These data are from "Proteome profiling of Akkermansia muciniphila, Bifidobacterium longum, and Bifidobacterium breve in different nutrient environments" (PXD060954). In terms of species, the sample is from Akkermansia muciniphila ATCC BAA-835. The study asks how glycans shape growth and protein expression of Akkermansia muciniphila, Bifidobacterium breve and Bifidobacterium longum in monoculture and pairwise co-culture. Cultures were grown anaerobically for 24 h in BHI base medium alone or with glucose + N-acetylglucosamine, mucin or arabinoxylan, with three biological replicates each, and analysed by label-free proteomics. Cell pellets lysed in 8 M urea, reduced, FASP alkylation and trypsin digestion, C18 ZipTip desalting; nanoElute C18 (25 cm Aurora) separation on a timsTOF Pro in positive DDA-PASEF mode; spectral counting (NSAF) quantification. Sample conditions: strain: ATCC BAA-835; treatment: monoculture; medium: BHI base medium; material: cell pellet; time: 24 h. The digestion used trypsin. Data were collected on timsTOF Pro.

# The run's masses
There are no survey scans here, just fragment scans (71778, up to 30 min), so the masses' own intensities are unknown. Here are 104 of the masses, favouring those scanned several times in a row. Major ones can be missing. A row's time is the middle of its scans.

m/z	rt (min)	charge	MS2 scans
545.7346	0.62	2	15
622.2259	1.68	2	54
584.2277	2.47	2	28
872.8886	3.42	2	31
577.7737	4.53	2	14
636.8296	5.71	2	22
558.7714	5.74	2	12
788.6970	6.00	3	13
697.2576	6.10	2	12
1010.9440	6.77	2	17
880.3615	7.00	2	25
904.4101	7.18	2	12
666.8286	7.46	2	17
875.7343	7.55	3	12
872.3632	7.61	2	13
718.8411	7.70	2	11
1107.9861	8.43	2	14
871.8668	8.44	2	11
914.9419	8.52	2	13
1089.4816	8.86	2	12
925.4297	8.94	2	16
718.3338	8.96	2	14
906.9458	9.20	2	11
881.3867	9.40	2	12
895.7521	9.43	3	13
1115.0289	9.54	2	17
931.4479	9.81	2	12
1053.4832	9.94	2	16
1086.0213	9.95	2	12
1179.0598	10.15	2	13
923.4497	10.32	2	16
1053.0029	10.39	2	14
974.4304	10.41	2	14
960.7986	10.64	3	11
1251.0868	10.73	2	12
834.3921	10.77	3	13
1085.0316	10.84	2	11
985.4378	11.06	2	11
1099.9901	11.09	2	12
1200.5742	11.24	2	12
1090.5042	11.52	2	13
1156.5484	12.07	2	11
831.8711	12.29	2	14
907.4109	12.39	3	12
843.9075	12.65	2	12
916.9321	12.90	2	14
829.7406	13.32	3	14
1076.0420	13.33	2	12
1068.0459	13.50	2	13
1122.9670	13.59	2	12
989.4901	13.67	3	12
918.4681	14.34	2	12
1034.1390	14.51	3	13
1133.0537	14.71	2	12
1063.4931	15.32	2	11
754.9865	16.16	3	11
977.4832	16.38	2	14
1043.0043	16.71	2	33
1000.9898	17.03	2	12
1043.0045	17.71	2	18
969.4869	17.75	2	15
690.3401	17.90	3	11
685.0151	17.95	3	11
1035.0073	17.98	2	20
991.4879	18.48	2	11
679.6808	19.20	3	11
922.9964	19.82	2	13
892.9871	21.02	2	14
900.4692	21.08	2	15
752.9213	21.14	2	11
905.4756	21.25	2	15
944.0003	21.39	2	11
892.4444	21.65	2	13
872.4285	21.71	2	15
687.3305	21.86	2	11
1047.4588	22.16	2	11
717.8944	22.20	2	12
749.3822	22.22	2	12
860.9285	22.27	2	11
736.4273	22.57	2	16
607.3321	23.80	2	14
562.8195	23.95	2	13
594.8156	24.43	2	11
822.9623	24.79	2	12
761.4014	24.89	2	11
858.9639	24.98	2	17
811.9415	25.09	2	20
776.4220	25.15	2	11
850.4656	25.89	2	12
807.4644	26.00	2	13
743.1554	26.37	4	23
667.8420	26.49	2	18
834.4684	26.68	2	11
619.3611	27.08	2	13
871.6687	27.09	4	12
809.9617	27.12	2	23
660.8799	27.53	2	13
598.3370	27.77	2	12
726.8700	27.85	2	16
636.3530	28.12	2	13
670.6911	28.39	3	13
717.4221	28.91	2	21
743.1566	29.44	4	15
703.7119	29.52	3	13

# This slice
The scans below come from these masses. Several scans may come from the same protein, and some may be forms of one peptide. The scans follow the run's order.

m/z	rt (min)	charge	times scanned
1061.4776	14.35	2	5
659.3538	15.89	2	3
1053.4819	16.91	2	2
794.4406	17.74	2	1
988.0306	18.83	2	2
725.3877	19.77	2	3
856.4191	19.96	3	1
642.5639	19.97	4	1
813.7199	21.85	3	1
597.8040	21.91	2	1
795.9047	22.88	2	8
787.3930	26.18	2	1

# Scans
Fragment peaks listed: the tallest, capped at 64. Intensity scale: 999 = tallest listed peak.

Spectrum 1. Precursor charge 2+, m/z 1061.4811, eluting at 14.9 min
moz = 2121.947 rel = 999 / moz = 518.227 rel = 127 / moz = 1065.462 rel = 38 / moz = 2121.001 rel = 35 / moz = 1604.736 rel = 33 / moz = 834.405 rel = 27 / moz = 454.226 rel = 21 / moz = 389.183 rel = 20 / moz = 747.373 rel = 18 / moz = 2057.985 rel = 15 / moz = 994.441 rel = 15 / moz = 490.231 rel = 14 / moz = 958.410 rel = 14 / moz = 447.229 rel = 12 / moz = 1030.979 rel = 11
Call: AGM[Oxidation]LEPEDVVAC[Carbamidomethyl]SGSGVSGAGR
Estimated confidence: fairly high, 90%
Protein: N-acetyl-gamma-glutamyl-phosphate reductase (argC, B2UKZ6)
Identified fragments: 389.18 -> b4+; 447.23 -> y5+; 454.23 -> b5-CH4SO+; 490.23 -> a5+; 518.23 -> b5+; 747.37 -> y9+; 834.41 -> y10+; 958.41 -> b9+; 994.44 -> y11+; 1065.46 -> y12+; 1604.74 -> y17+; 2121.95 -> p+

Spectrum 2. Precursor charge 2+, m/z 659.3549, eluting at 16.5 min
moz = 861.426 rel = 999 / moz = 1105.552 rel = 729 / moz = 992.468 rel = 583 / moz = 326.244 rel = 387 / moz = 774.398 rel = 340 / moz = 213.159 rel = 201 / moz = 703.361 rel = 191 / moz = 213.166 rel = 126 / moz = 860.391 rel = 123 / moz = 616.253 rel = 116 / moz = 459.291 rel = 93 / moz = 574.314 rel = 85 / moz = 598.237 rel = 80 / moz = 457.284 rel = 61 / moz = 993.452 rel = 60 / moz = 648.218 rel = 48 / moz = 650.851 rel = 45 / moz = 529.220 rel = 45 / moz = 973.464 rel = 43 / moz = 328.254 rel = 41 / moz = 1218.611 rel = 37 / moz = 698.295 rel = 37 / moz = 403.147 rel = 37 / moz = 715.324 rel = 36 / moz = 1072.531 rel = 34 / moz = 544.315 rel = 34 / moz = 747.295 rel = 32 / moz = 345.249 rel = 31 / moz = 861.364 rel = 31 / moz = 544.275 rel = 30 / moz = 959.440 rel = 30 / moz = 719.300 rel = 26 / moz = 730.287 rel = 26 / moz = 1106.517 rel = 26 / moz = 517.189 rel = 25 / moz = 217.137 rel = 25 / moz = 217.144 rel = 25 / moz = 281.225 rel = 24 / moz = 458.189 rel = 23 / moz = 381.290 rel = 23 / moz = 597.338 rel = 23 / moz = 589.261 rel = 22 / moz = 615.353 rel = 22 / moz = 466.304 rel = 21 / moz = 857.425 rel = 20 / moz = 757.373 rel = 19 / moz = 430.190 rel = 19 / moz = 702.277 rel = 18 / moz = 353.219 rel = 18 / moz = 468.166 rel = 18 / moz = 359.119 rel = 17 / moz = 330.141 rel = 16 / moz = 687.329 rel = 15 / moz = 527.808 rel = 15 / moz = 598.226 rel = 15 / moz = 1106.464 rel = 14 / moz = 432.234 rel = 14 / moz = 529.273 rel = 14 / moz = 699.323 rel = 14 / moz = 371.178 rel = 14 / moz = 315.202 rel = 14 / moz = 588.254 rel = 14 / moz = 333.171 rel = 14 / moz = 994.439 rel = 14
Call: VILMSAEDNVVK
Estimated confidence: high, 99%
Protein: N-acetyl-gamma-glutamyl-phosphate reductase (argC, B2UKZ6)
Identified fragments: 213.16 -> b2+; 326.24 -> b3+; 345.25 -> y3+; 359.12 -> int. EDN; 403.15 -> int. SAED; 457.28 -> b4+; 458.19 -> int. EDNV; 459.29 -> y4+; 544.28 -> y10-H2O++; 544.32 -> b5+; 574.31 -> y5+; 597.34 -> b6-H2O+; 615.35 -> b6+; 703.36 -> y6+; 757.37 -> y7-NH3+; 774.40 -> y7+; 861.43 -> y8+; 973.46 -> b9+; 992.47 -> y9+; 1072.53 -> b10+; 1105.55 -> y10+

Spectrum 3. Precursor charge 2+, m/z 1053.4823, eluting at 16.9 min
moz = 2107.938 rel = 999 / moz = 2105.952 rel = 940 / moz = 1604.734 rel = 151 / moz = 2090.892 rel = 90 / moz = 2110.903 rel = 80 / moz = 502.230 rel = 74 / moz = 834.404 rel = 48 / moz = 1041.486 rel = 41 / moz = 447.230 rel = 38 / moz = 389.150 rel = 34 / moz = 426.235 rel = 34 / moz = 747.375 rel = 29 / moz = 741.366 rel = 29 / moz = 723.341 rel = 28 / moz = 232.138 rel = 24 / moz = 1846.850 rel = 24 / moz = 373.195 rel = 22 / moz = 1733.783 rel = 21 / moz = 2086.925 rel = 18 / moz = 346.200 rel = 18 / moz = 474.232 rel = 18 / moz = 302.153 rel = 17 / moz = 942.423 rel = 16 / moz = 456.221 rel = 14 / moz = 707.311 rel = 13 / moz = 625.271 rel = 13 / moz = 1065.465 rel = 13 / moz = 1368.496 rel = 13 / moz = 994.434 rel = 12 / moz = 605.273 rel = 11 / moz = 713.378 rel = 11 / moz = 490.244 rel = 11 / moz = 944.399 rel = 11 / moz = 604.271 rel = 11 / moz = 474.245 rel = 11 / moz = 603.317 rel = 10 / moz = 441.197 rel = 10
Against scan 1, the neutral mass is about 16.00 Da lighter. Recurring here: that scan's y5+, y9+, y10+, y11+, y12+ and y17+. Shifted by that mass: that scan's b4+ to 373.20, b5+ to 502.23, b9+ to 942.42.
Call: AGMLEPEDVVAC[Carbamidomethyl]SGSGVSGAGR
Estimated confidence: high, 99%
Protein: N-acetyl-gamma-glutamyl-phosphate reductase (argC, B2UKZ6)
Identified fragments: 232.14 -> y2+; 373.20 -> b4+; 447.23 -> y5+; 502.23 -> b5+; 603.32 -> y7+; 747.38 -> y9+; 834.40 -> y10+; 942.42 -> b9+; 994.43 -> y11+; 1041.49 -> b10+; 1065.47 -> y12+; 1604.73 -> y17+; 1733.78 -> y18+; 1846.85 -> y19+; 2105.95 -> p+

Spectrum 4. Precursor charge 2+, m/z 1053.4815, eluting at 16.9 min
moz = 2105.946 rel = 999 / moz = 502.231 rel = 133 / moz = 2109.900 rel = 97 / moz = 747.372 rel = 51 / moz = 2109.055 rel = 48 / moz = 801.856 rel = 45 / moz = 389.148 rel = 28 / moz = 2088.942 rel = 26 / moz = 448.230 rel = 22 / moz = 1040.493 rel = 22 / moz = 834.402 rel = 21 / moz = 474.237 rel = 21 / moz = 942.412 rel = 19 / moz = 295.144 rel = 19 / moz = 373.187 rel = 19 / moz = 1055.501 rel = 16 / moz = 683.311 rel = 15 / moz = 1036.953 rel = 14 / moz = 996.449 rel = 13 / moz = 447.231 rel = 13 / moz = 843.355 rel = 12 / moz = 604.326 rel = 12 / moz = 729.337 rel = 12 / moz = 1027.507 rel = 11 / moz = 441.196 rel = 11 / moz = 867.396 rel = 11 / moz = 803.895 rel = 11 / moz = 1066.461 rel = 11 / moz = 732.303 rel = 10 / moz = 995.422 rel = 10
The same precursor as scan 3 and at about the same time. Shared peaks include scan 3's b4+, b5+, b9+, y5+, y9+ and y10+.
Call: AGMLEPEDVVAC[Carbamidomethyl]SGSGVSGAGR
Estimated confidence: fairly high, 90%
Protein: N-acetyl-gamma-glutamyl-phosphate reductase (argC, B2UKZ6)
Identified fragments: 373.19 -> b4+; 447.23 -> y5+; 474.24 -> a5+; 502.23 -> b5+; 747.37 -> y9+; 834.40 -> y10+; 843.36 -> b8+; 867.40 -> y18++; 942.41 -> b9+; 2105.95 -> p+

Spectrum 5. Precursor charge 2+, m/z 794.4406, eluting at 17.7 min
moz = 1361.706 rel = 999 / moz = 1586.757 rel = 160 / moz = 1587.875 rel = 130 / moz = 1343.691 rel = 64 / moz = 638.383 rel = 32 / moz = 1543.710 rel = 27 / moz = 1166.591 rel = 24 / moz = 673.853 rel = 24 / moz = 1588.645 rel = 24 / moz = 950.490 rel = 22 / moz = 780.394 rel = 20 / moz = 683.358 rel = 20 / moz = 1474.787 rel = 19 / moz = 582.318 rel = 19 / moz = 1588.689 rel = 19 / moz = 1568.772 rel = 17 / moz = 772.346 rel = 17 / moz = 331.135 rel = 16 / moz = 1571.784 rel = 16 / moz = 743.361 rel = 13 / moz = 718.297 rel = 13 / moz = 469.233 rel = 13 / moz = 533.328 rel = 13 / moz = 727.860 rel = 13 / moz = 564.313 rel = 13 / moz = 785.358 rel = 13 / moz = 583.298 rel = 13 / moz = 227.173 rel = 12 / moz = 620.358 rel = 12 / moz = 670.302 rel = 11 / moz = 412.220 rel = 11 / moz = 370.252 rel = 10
Call: LIPVNTGIC[Carbamidomethyl]STITAK
Estimated confidence: high, 99%
Protein: N-acetyl-gamma-glutamyl-phosphate reductase (argC, B2UKZ6)
Identified fragments: 227.17 -> b2+; 412.22 -> int. PVNT; 533.33 -> y5+; 582.32 -> int. PVNTGI; 583.30 -> y11++; 620.36 -> y6+; 638.38 -> b6+; 780.39 -> y7+; 950.49 -> y9+; 1343.69 -> y13-H2O+; 1361.71 -> y13+; 1474.79 -> y14+; 1587.88 -> p+

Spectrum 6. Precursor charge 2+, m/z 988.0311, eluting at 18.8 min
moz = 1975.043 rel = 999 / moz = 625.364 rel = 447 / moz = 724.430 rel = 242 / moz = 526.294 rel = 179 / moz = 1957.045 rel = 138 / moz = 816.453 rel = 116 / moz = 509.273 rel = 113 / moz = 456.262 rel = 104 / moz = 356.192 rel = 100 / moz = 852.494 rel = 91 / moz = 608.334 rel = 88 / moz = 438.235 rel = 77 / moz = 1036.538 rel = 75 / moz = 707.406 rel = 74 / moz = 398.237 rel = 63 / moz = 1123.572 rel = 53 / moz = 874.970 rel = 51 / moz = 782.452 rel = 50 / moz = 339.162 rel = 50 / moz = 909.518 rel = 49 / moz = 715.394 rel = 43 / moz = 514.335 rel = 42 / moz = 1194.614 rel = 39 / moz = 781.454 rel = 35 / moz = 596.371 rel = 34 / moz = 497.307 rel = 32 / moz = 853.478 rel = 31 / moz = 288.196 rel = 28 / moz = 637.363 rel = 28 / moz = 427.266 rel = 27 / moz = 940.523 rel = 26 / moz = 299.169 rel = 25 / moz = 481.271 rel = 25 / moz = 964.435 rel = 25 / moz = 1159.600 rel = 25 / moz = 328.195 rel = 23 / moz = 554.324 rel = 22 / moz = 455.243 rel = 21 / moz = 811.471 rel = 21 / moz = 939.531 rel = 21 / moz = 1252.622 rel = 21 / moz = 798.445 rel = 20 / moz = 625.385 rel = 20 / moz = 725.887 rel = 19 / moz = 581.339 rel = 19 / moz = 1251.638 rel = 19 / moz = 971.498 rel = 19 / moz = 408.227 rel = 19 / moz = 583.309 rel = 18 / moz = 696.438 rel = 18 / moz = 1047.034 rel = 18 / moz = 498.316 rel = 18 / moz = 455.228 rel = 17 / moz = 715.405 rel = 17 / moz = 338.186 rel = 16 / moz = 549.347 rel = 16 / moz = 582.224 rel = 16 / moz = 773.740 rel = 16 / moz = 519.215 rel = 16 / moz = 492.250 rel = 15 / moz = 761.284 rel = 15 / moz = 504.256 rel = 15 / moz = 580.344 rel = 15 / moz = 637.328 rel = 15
Call: QVQVAVVGASGYTGQELLR
Estimated confidence: high, 99%
Protein: N-acetyl-gamma-glutamyl-phosphate reductase (argC, B2UKZ6)
Identified fragments: 299.17 -> int. QVA; 328.20 -> a3+; 338.19 -> b3-H2O+; 339.16 -> b3-NH3+; 356.19 -> b3+; 398.24 -> int. VQVA; 438.24 -> b4-NH3+; 509.27 -> b5-NH3+; 526.29 -> b5+; 608.33 -> b6-NH3+; 625.36 -> b6+; 696.44 -> a7+; 707.41 -> b7-NH3+; 715.41 -> y6+; 724.43 -> b7+; 781.45 -> b8+; 798.45 -> y7-H2O+; 816.45 -> y7+; 852.49 -> b9+; 939.53 -> b10+; 1036.54 -> y9+; 1123.57 -> y10+; 1159.60 -> b12+; 1194.61 -> y11+; 1251.64 -> y12+; 1975.04 -> p+

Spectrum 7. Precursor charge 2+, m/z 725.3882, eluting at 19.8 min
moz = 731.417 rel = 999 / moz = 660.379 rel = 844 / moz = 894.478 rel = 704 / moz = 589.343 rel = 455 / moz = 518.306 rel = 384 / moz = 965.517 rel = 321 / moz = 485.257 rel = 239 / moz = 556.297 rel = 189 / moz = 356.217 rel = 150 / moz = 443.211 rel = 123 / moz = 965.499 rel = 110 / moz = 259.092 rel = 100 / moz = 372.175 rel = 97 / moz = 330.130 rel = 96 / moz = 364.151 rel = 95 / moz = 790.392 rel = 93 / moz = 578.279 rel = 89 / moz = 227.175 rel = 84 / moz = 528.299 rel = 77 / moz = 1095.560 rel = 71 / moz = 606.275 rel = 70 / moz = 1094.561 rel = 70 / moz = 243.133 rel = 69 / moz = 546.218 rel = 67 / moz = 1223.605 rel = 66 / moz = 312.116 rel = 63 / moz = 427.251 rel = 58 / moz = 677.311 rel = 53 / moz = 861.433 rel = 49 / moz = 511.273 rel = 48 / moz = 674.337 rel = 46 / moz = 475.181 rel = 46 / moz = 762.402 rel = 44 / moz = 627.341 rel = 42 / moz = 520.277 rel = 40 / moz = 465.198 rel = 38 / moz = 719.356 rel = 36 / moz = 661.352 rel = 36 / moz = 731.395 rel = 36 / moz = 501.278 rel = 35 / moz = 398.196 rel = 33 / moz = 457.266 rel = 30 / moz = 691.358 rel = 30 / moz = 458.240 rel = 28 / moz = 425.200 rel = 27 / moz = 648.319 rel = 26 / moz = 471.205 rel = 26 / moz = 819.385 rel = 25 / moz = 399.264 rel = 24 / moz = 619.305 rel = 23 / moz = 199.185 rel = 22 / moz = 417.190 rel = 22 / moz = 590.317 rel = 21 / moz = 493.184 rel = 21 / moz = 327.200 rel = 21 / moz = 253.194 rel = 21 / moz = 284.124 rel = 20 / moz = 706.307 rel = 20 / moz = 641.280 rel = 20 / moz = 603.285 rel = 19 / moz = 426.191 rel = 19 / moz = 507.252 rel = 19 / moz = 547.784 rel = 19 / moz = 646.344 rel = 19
Call: LLEEAYAAAPFVR
Estimated confidence: high, 99%
Protein: N-acetyl-gamma-glutamyl-phosphate reductase (argC, B2UKZ6)
Identified fragments: 227.18 -> b2+; 243.13 -> int. LE; 259.09 -> int. EE; 312.12 -> int. EEA-H2O; 330.13 -> int. EEA; 356.22 -> b3+; 364.15 -> int. EAY; 372.18 -> int. LEE; 443.21 -> int. LEEA; 457.27 -> a4+; 485.26 -> b4+; 501.28 -> y4-NH3+; 518.31 -> y4+; 528.30 -> a5+; 547.78 -> y10++; 556.30 -> b5+; 589.34 -> y5+; 660.38 -> y6+; 719.36 -> b6+; 731.42 -> y7+; 762.40 -> a7+; 790.39 -> b7+; 861.43 -> b8+; 894.48 -> y8+; 965.52 -> y9+; 1094.56 -> y10+; 1095.56 -> y10+ 13C; 1223.61 -> y11+

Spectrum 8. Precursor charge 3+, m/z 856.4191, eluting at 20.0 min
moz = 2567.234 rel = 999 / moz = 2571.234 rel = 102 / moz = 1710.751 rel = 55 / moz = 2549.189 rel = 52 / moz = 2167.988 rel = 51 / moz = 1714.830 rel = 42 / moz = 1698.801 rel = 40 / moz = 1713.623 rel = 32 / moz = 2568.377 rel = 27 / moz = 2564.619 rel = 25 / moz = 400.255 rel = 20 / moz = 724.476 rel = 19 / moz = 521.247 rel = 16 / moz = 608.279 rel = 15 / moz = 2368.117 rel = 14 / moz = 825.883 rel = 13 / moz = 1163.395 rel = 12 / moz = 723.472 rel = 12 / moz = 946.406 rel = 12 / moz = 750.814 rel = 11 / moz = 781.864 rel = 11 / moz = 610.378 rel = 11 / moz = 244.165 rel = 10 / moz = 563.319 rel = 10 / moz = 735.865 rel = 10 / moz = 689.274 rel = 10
Call: KASIPLLFC[Carbamidomethyl]EC[Carbamidomethyl]NESFHAYGVPK
Estimated confidence: fairly high, 90%
Protein: N-acetyl-gamma-glutamyl-phosphate reductase (argC, B2UKZ6)
Identified fragments: 244.17 -> y2+; 400.26 -> b4+; 563.32 -> y5+; 723.47 -> b7+; 781.86 -> b13++; 2167.99 -> b18+; 2368.12 -> y20+; 2567.23 -> p+

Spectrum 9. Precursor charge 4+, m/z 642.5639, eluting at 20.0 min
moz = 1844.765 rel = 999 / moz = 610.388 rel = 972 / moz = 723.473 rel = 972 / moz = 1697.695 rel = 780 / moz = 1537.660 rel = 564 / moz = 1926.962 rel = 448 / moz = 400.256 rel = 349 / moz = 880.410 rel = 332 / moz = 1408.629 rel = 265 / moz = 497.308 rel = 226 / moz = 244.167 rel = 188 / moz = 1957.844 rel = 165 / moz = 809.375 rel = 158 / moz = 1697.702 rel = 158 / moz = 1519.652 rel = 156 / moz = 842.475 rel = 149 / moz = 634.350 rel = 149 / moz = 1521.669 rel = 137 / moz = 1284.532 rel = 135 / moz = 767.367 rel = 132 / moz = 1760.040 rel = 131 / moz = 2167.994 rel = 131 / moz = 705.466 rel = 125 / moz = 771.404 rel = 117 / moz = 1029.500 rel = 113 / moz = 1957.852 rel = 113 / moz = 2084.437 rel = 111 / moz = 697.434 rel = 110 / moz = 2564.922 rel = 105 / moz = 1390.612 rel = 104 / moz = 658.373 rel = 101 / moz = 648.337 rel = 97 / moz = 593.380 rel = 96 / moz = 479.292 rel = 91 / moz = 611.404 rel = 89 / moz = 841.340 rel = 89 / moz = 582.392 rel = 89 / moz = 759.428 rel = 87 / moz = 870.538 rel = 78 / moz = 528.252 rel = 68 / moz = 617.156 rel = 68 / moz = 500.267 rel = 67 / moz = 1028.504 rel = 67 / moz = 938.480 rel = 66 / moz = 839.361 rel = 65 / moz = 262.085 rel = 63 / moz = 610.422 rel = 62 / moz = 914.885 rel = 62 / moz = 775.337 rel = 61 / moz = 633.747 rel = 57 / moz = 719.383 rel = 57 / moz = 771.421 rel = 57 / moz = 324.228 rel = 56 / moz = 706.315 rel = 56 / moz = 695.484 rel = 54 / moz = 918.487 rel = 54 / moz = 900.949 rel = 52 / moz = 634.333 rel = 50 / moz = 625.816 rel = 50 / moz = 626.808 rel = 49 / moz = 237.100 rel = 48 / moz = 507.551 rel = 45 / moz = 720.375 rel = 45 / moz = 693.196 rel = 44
The same neutral mass as scan 8, in a different charge state and at about the same time. Shared peaks include that scan's b4+, b7+, b18+ and y2+.
Call: KASIPLLFC[Carbamidomethyl]EC[Carbamidomethyl]NESFHAYGVPK
Estimated confidence: high, 99%
Protein: N-acetyl-gamma-glutamyl-phosphate reductase (argC, B2UKZ6)
Identified fragments: 244.17 -> y2+; 324.23 -> int. IPL; 400.26 -> b4+; 479.29 -> b5-H2O+; 497.31 -> b5+; 582.39 -> a6+; 610.39 -> b6+; 634.35 -> y6+; 695.48 -> a7+; 705.47 -> b7-H2O+; 723.47 -> b7+; 771.42 -> y7+; 870.54 -> b8+; 918.49 -> y8+; 1390.61 -> y12-H2O+; 1408.63 -> y12+; 1519.65 -> y13-H2O+; 1537.66 -> y13+; 1697.70 -> y14+; 1844.77 -> y15+; 1957.85 -> y16+; 2167.99 -> b18+

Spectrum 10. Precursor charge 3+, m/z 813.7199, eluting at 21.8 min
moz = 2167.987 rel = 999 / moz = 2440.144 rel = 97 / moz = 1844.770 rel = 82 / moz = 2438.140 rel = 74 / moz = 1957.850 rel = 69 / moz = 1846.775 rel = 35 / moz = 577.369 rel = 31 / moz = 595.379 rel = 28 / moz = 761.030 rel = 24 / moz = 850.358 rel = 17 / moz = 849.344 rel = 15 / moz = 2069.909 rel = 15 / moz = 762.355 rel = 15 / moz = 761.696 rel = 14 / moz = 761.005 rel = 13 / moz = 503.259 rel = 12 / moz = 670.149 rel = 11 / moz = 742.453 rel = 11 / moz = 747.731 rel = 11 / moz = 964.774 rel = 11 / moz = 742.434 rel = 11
Relative to scan 9, this peptide measures about 128.09 Da lighter. The peaks in common include that scan's y15+ and y16+. Moved by the same mass: that scan's b7+ to 595.38 (b6+ here), b8+ to 742.45 (b7+ here).
Call: ASIPLLFC[Carbamidomethyl]EC[Carbamidomethyl]NESFHAYGVPK
Estimated confidence: fairly high, 90%
Protein: N-acetyl-gamma-glutamyl-phosphate reductase (argC, B2UKZ6)
Identified fragments: 503.26 -> y9++; 577.37 -> b6-H2O+; 595.38 -> b6+; 742.45 -> b7+; 761.03 -> y19+++; 849.34 -> y14++; 1844.77 -> y15+; 1957.85 -> y16+; 2167.99 -> y18+

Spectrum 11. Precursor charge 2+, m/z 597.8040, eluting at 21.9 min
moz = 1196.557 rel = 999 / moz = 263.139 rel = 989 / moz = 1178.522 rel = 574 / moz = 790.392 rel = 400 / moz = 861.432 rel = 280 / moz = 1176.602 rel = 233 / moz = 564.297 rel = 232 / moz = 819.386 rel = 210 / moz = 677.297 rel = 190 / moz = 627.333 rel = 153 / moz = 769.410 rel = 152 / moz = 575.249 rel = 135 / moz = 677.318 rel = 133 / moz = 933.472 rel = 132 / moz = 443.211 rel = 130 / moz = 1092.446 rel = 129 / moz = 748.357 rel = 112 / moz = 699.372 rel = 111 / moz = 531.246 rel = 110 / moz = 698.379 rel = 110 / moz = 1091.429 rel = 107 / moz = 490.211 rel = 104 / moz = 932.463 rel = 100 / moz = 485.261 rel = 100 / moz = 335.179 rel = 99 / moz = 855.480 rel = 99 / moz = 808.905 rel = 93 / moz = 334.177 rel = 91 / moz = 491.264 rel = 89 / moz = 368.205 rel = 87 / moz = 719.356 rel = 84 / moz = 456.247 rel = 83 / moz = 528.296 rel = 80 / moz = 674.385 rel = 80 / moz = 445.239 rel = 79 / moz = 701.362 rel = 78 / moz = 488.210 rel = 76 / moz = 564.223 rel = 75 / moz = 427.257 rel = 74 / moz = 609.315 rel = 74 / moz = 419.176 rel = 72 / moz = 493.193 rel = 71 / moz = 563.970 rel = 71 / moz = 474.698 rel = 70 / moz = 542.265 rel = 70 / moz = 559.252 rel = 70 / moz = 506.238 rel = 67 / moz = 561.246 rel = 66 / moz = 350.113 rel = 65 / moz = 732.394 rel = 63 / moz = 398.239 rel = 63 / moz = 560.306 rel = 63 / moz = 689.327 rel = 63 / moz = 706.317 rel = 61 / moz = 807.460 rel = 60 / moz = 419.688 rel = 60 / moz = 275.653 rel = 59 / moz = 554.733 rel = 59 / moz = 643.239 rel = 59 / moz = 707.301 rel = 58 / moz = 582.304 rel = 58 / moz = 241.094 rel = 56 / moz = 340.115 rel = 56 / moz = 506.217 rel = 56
Relative to scan 7, the neutral mass is about 255.17 Da lighter. Recurring here: scan 7's b4+, b6+, b7+ and b8+. Moved by the same mass: scan 7's y4+ to 263.14 (y2+ here), y5+ to 334.18 (y3+ here).
Call: LLEEAYAAAPF
Estimated confidence: high, 99%
Protein: N-acetyl-gamma-glutamyl-phosphate reductase (argC, B2UKZ6)
Identified fragments: 263.14 -> y2+; 334.18 -> y3+; 443.21 -> int. LEEA; 485.26 -> b4+; 493.19 -> int. EEAY; 701.36 -> b6-H2O+; 719.36 -> b6+; 790.39 -> b7+; 861.43 -> b8+; 932.46 -> b9+

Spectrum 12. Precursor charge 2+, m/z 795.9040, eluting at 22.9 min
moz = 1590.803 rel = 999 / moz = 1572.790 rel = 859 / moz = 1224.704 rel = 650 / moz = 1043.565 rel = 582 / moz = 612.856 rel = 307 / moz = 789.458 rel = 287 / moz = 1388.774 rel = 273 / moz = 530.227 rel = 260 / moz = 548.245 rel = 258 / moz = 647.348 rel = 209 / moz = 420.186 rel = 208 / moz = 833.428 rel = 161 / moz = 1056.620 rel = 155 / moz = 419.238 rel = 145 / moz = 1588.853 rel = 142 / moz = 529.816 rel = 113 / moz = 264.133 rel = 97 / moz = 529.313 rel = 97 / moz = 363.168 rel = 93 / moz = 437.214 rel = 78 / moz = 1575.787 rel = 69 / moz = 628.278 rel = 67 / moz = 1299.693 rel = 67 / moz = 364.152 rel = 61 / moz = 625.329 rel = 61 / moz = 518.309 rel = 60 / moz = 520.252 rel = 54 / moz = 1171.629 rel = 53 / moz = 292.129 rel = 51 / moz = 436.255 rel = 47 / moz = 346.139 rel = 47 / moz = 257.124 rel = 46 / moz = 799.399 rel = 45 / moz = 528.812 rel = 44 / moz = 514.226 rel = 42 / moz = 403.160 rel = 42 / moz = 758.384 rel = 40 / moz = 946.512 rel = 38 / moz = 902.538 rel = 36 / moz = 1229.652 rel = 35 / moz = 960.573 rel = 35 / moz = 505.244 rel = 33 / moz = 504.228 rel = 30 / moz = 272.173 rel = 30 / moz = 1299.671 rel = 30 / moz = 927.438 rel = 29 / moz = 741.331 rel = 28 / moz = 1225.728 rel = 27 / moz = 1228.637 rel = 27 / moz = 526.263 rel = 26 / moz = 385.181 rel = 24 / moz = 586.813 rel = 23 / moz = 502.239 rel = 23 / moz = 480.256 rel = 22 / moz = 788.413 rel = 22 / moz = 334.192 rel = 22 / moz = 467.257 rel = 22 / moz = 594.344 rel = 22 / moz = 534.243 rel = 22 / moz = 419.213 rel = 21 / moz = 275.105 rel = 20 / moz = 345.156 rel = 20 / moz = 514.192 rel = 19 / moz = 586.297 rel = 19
Call: QYAGQPLWEVFPR
Estimated confidence: high, 99%
Protein: N-acetyl-gamma-glutamyl-phosphate reductase (argC, B2UKZ6)
Identified fragments: 257.12 -> int. AGQ; 264.13 -> a2+; 272.17 -> y2+; 275.11 -> b2-NH3+; 292.13 -> b2+; 345.16 -> b3-H2O+; 346.14 -> b3-NH3+; 363.17 -> b3+; 403.16 -> b4-NH3+; 419.24 -> y3+; 420.19 -> b4+; 518.31 -> y4+; 520.25 -> a5+; 526.26 -> int. PLWE; 530.23 -> b5-H2O+; 548.25 -> b5+; 625.33 -> int. PLWEV; 628.28 -> b6-NH3+; 647.35 -> y5+; 758.38 -> b7+; 833.43 -> y6+; 927.44 -> b8-NH3+; 946.51 -> y7+; 1043.57 -> y8+; 1171.63 -> y9+; 1228.64 -> y10+; 1299.69 -> y11+; 1590.80 -> p+
Looks chimeric with: EAYPAPGIPVIFSAR [z=2] - 364.15 -> b3+; 480.26 -> y4+; 789.46 -> y7+; 799.40 -> b8+; 902.54 -> y8+; 1056.62 -> y10+; 1224.70 -> y12+

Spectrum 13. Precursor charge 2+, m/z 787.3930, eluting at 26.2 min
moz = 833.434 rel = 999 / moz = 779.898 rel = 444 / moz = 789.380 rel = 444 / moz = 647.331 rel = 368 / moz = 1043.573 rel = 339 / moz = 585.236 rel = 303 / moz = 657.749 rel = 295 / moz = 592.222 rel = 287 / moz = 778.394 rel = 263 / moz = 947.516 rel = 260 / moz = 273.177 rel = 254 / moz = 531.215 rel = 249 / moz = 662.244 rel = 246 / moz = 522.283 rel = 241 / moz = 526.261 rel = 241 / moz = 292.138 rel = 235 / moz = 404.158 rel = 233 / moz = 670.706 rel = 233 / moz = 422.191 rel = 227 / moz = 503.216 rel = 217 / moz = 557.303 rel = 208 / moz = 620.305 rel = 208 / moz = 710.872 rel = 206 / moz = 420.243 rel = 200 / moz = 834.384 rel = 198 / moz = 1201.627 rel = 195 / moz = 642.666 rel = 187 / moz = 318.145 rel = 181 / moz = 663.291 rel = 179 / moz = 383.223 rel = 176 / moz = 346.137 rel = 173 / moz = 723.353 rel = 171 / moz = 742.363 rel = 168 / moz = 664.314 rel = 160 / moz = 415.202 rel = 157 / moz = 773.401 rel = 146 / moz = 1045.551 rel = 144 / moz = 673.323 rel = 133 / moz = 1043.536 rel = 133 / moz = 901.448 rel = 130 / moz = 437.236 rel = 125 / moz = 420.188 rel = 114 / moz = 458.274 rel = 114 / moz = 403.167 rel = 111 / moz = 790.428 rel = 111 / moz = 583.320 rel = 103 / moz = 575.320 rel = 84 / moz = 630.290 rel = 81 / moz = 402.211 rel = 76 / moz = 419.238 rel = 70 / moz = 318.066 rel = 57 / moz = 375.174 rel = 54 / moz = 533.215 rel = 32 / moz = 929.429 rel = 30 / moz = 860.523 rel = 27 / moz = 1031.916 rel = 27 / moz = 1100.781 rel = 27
Relative to scan 12, the neutral mass is about 17.02 Da lighter. Recurring here: that scan's y3+, y6+ and y8+. Moved by the same mass: scan 12's b3+ to 346.14, b4+ to 403.17, b5+ to 531.22.
Call: [Gln->pyro-Glu]-QYAGQPLWEVFPR
Estimated confidence: fairly high, 90%
Protein: N-acetyl-gamma-glutamyl-phosphate reductase (argC, B2UKZ6)
Identified fragments: 318.15 -> a3+; 346.14 -> b3+; 402.21 -> y3-NH3+; 403.17 -> b4+; 419.24 -> y3+; 420.19 -> int. YAGQ; 522.28 -> y8++; 526.26 -> int. PLWE; 531.22 -> b5+; 723.35 -> b7-H2O+; 778.39 -> p-H2O++; 833.43 -> y6+; 1043.57 -> y8+

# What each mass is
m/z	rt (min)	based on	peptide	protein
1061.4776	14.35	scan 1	AGM[Oxidation]LEPEDVVAC[Carbamidomethyl]SGSGVSGAGR	argC
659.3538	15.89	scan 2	VILMSAEDNVVK	argC
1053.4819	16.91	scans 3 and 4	AGMLEPEDVVAC[Carbamidomethyl]SGSGVSGAGR	argC
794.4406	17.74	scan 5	LIPVNTGIC[Carbamidomethyl]STITAK	argC
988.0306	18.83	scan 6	QVQVAVVGASGYTGQELLR	argC
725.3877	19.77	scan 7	LLEEAYAAAPFVR	argC
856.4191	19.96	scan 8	KASIPLLFC[Carbamidomethyl]EC[Carbamidomethyl]NESFHAYGVPK	argC
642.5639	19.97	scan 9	KASIPLLFC[Carbamidomethyl]EC[Carbamidomethyl]NESFHAYGVPK	argC
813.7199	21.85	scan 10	ASIPLLFC[Carbamidomethyl]EC[Carbamidomethyl]NESFHAYGVPK	argC
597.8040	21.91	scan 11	LLEEAYAAAPF	argC
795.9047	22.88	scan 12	QYAGQPLWEVFPR	argC
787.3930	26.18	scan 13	[Gln->pyro-Glu]-QYAGQPLWEVFPR	argC

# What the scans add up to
- Scans 1, 2, 3, 4, 5, 6, 7, 8, 9, 10, 11, 12 and 13: 9 peptides of N-acetyl-gamma-glutamyl-phosphate reductase (argC, B2UKZ6). These scans cover residues 3-21, 38-50, 170-213, 240-254, 267-279 and 311-322 of its 347 residues.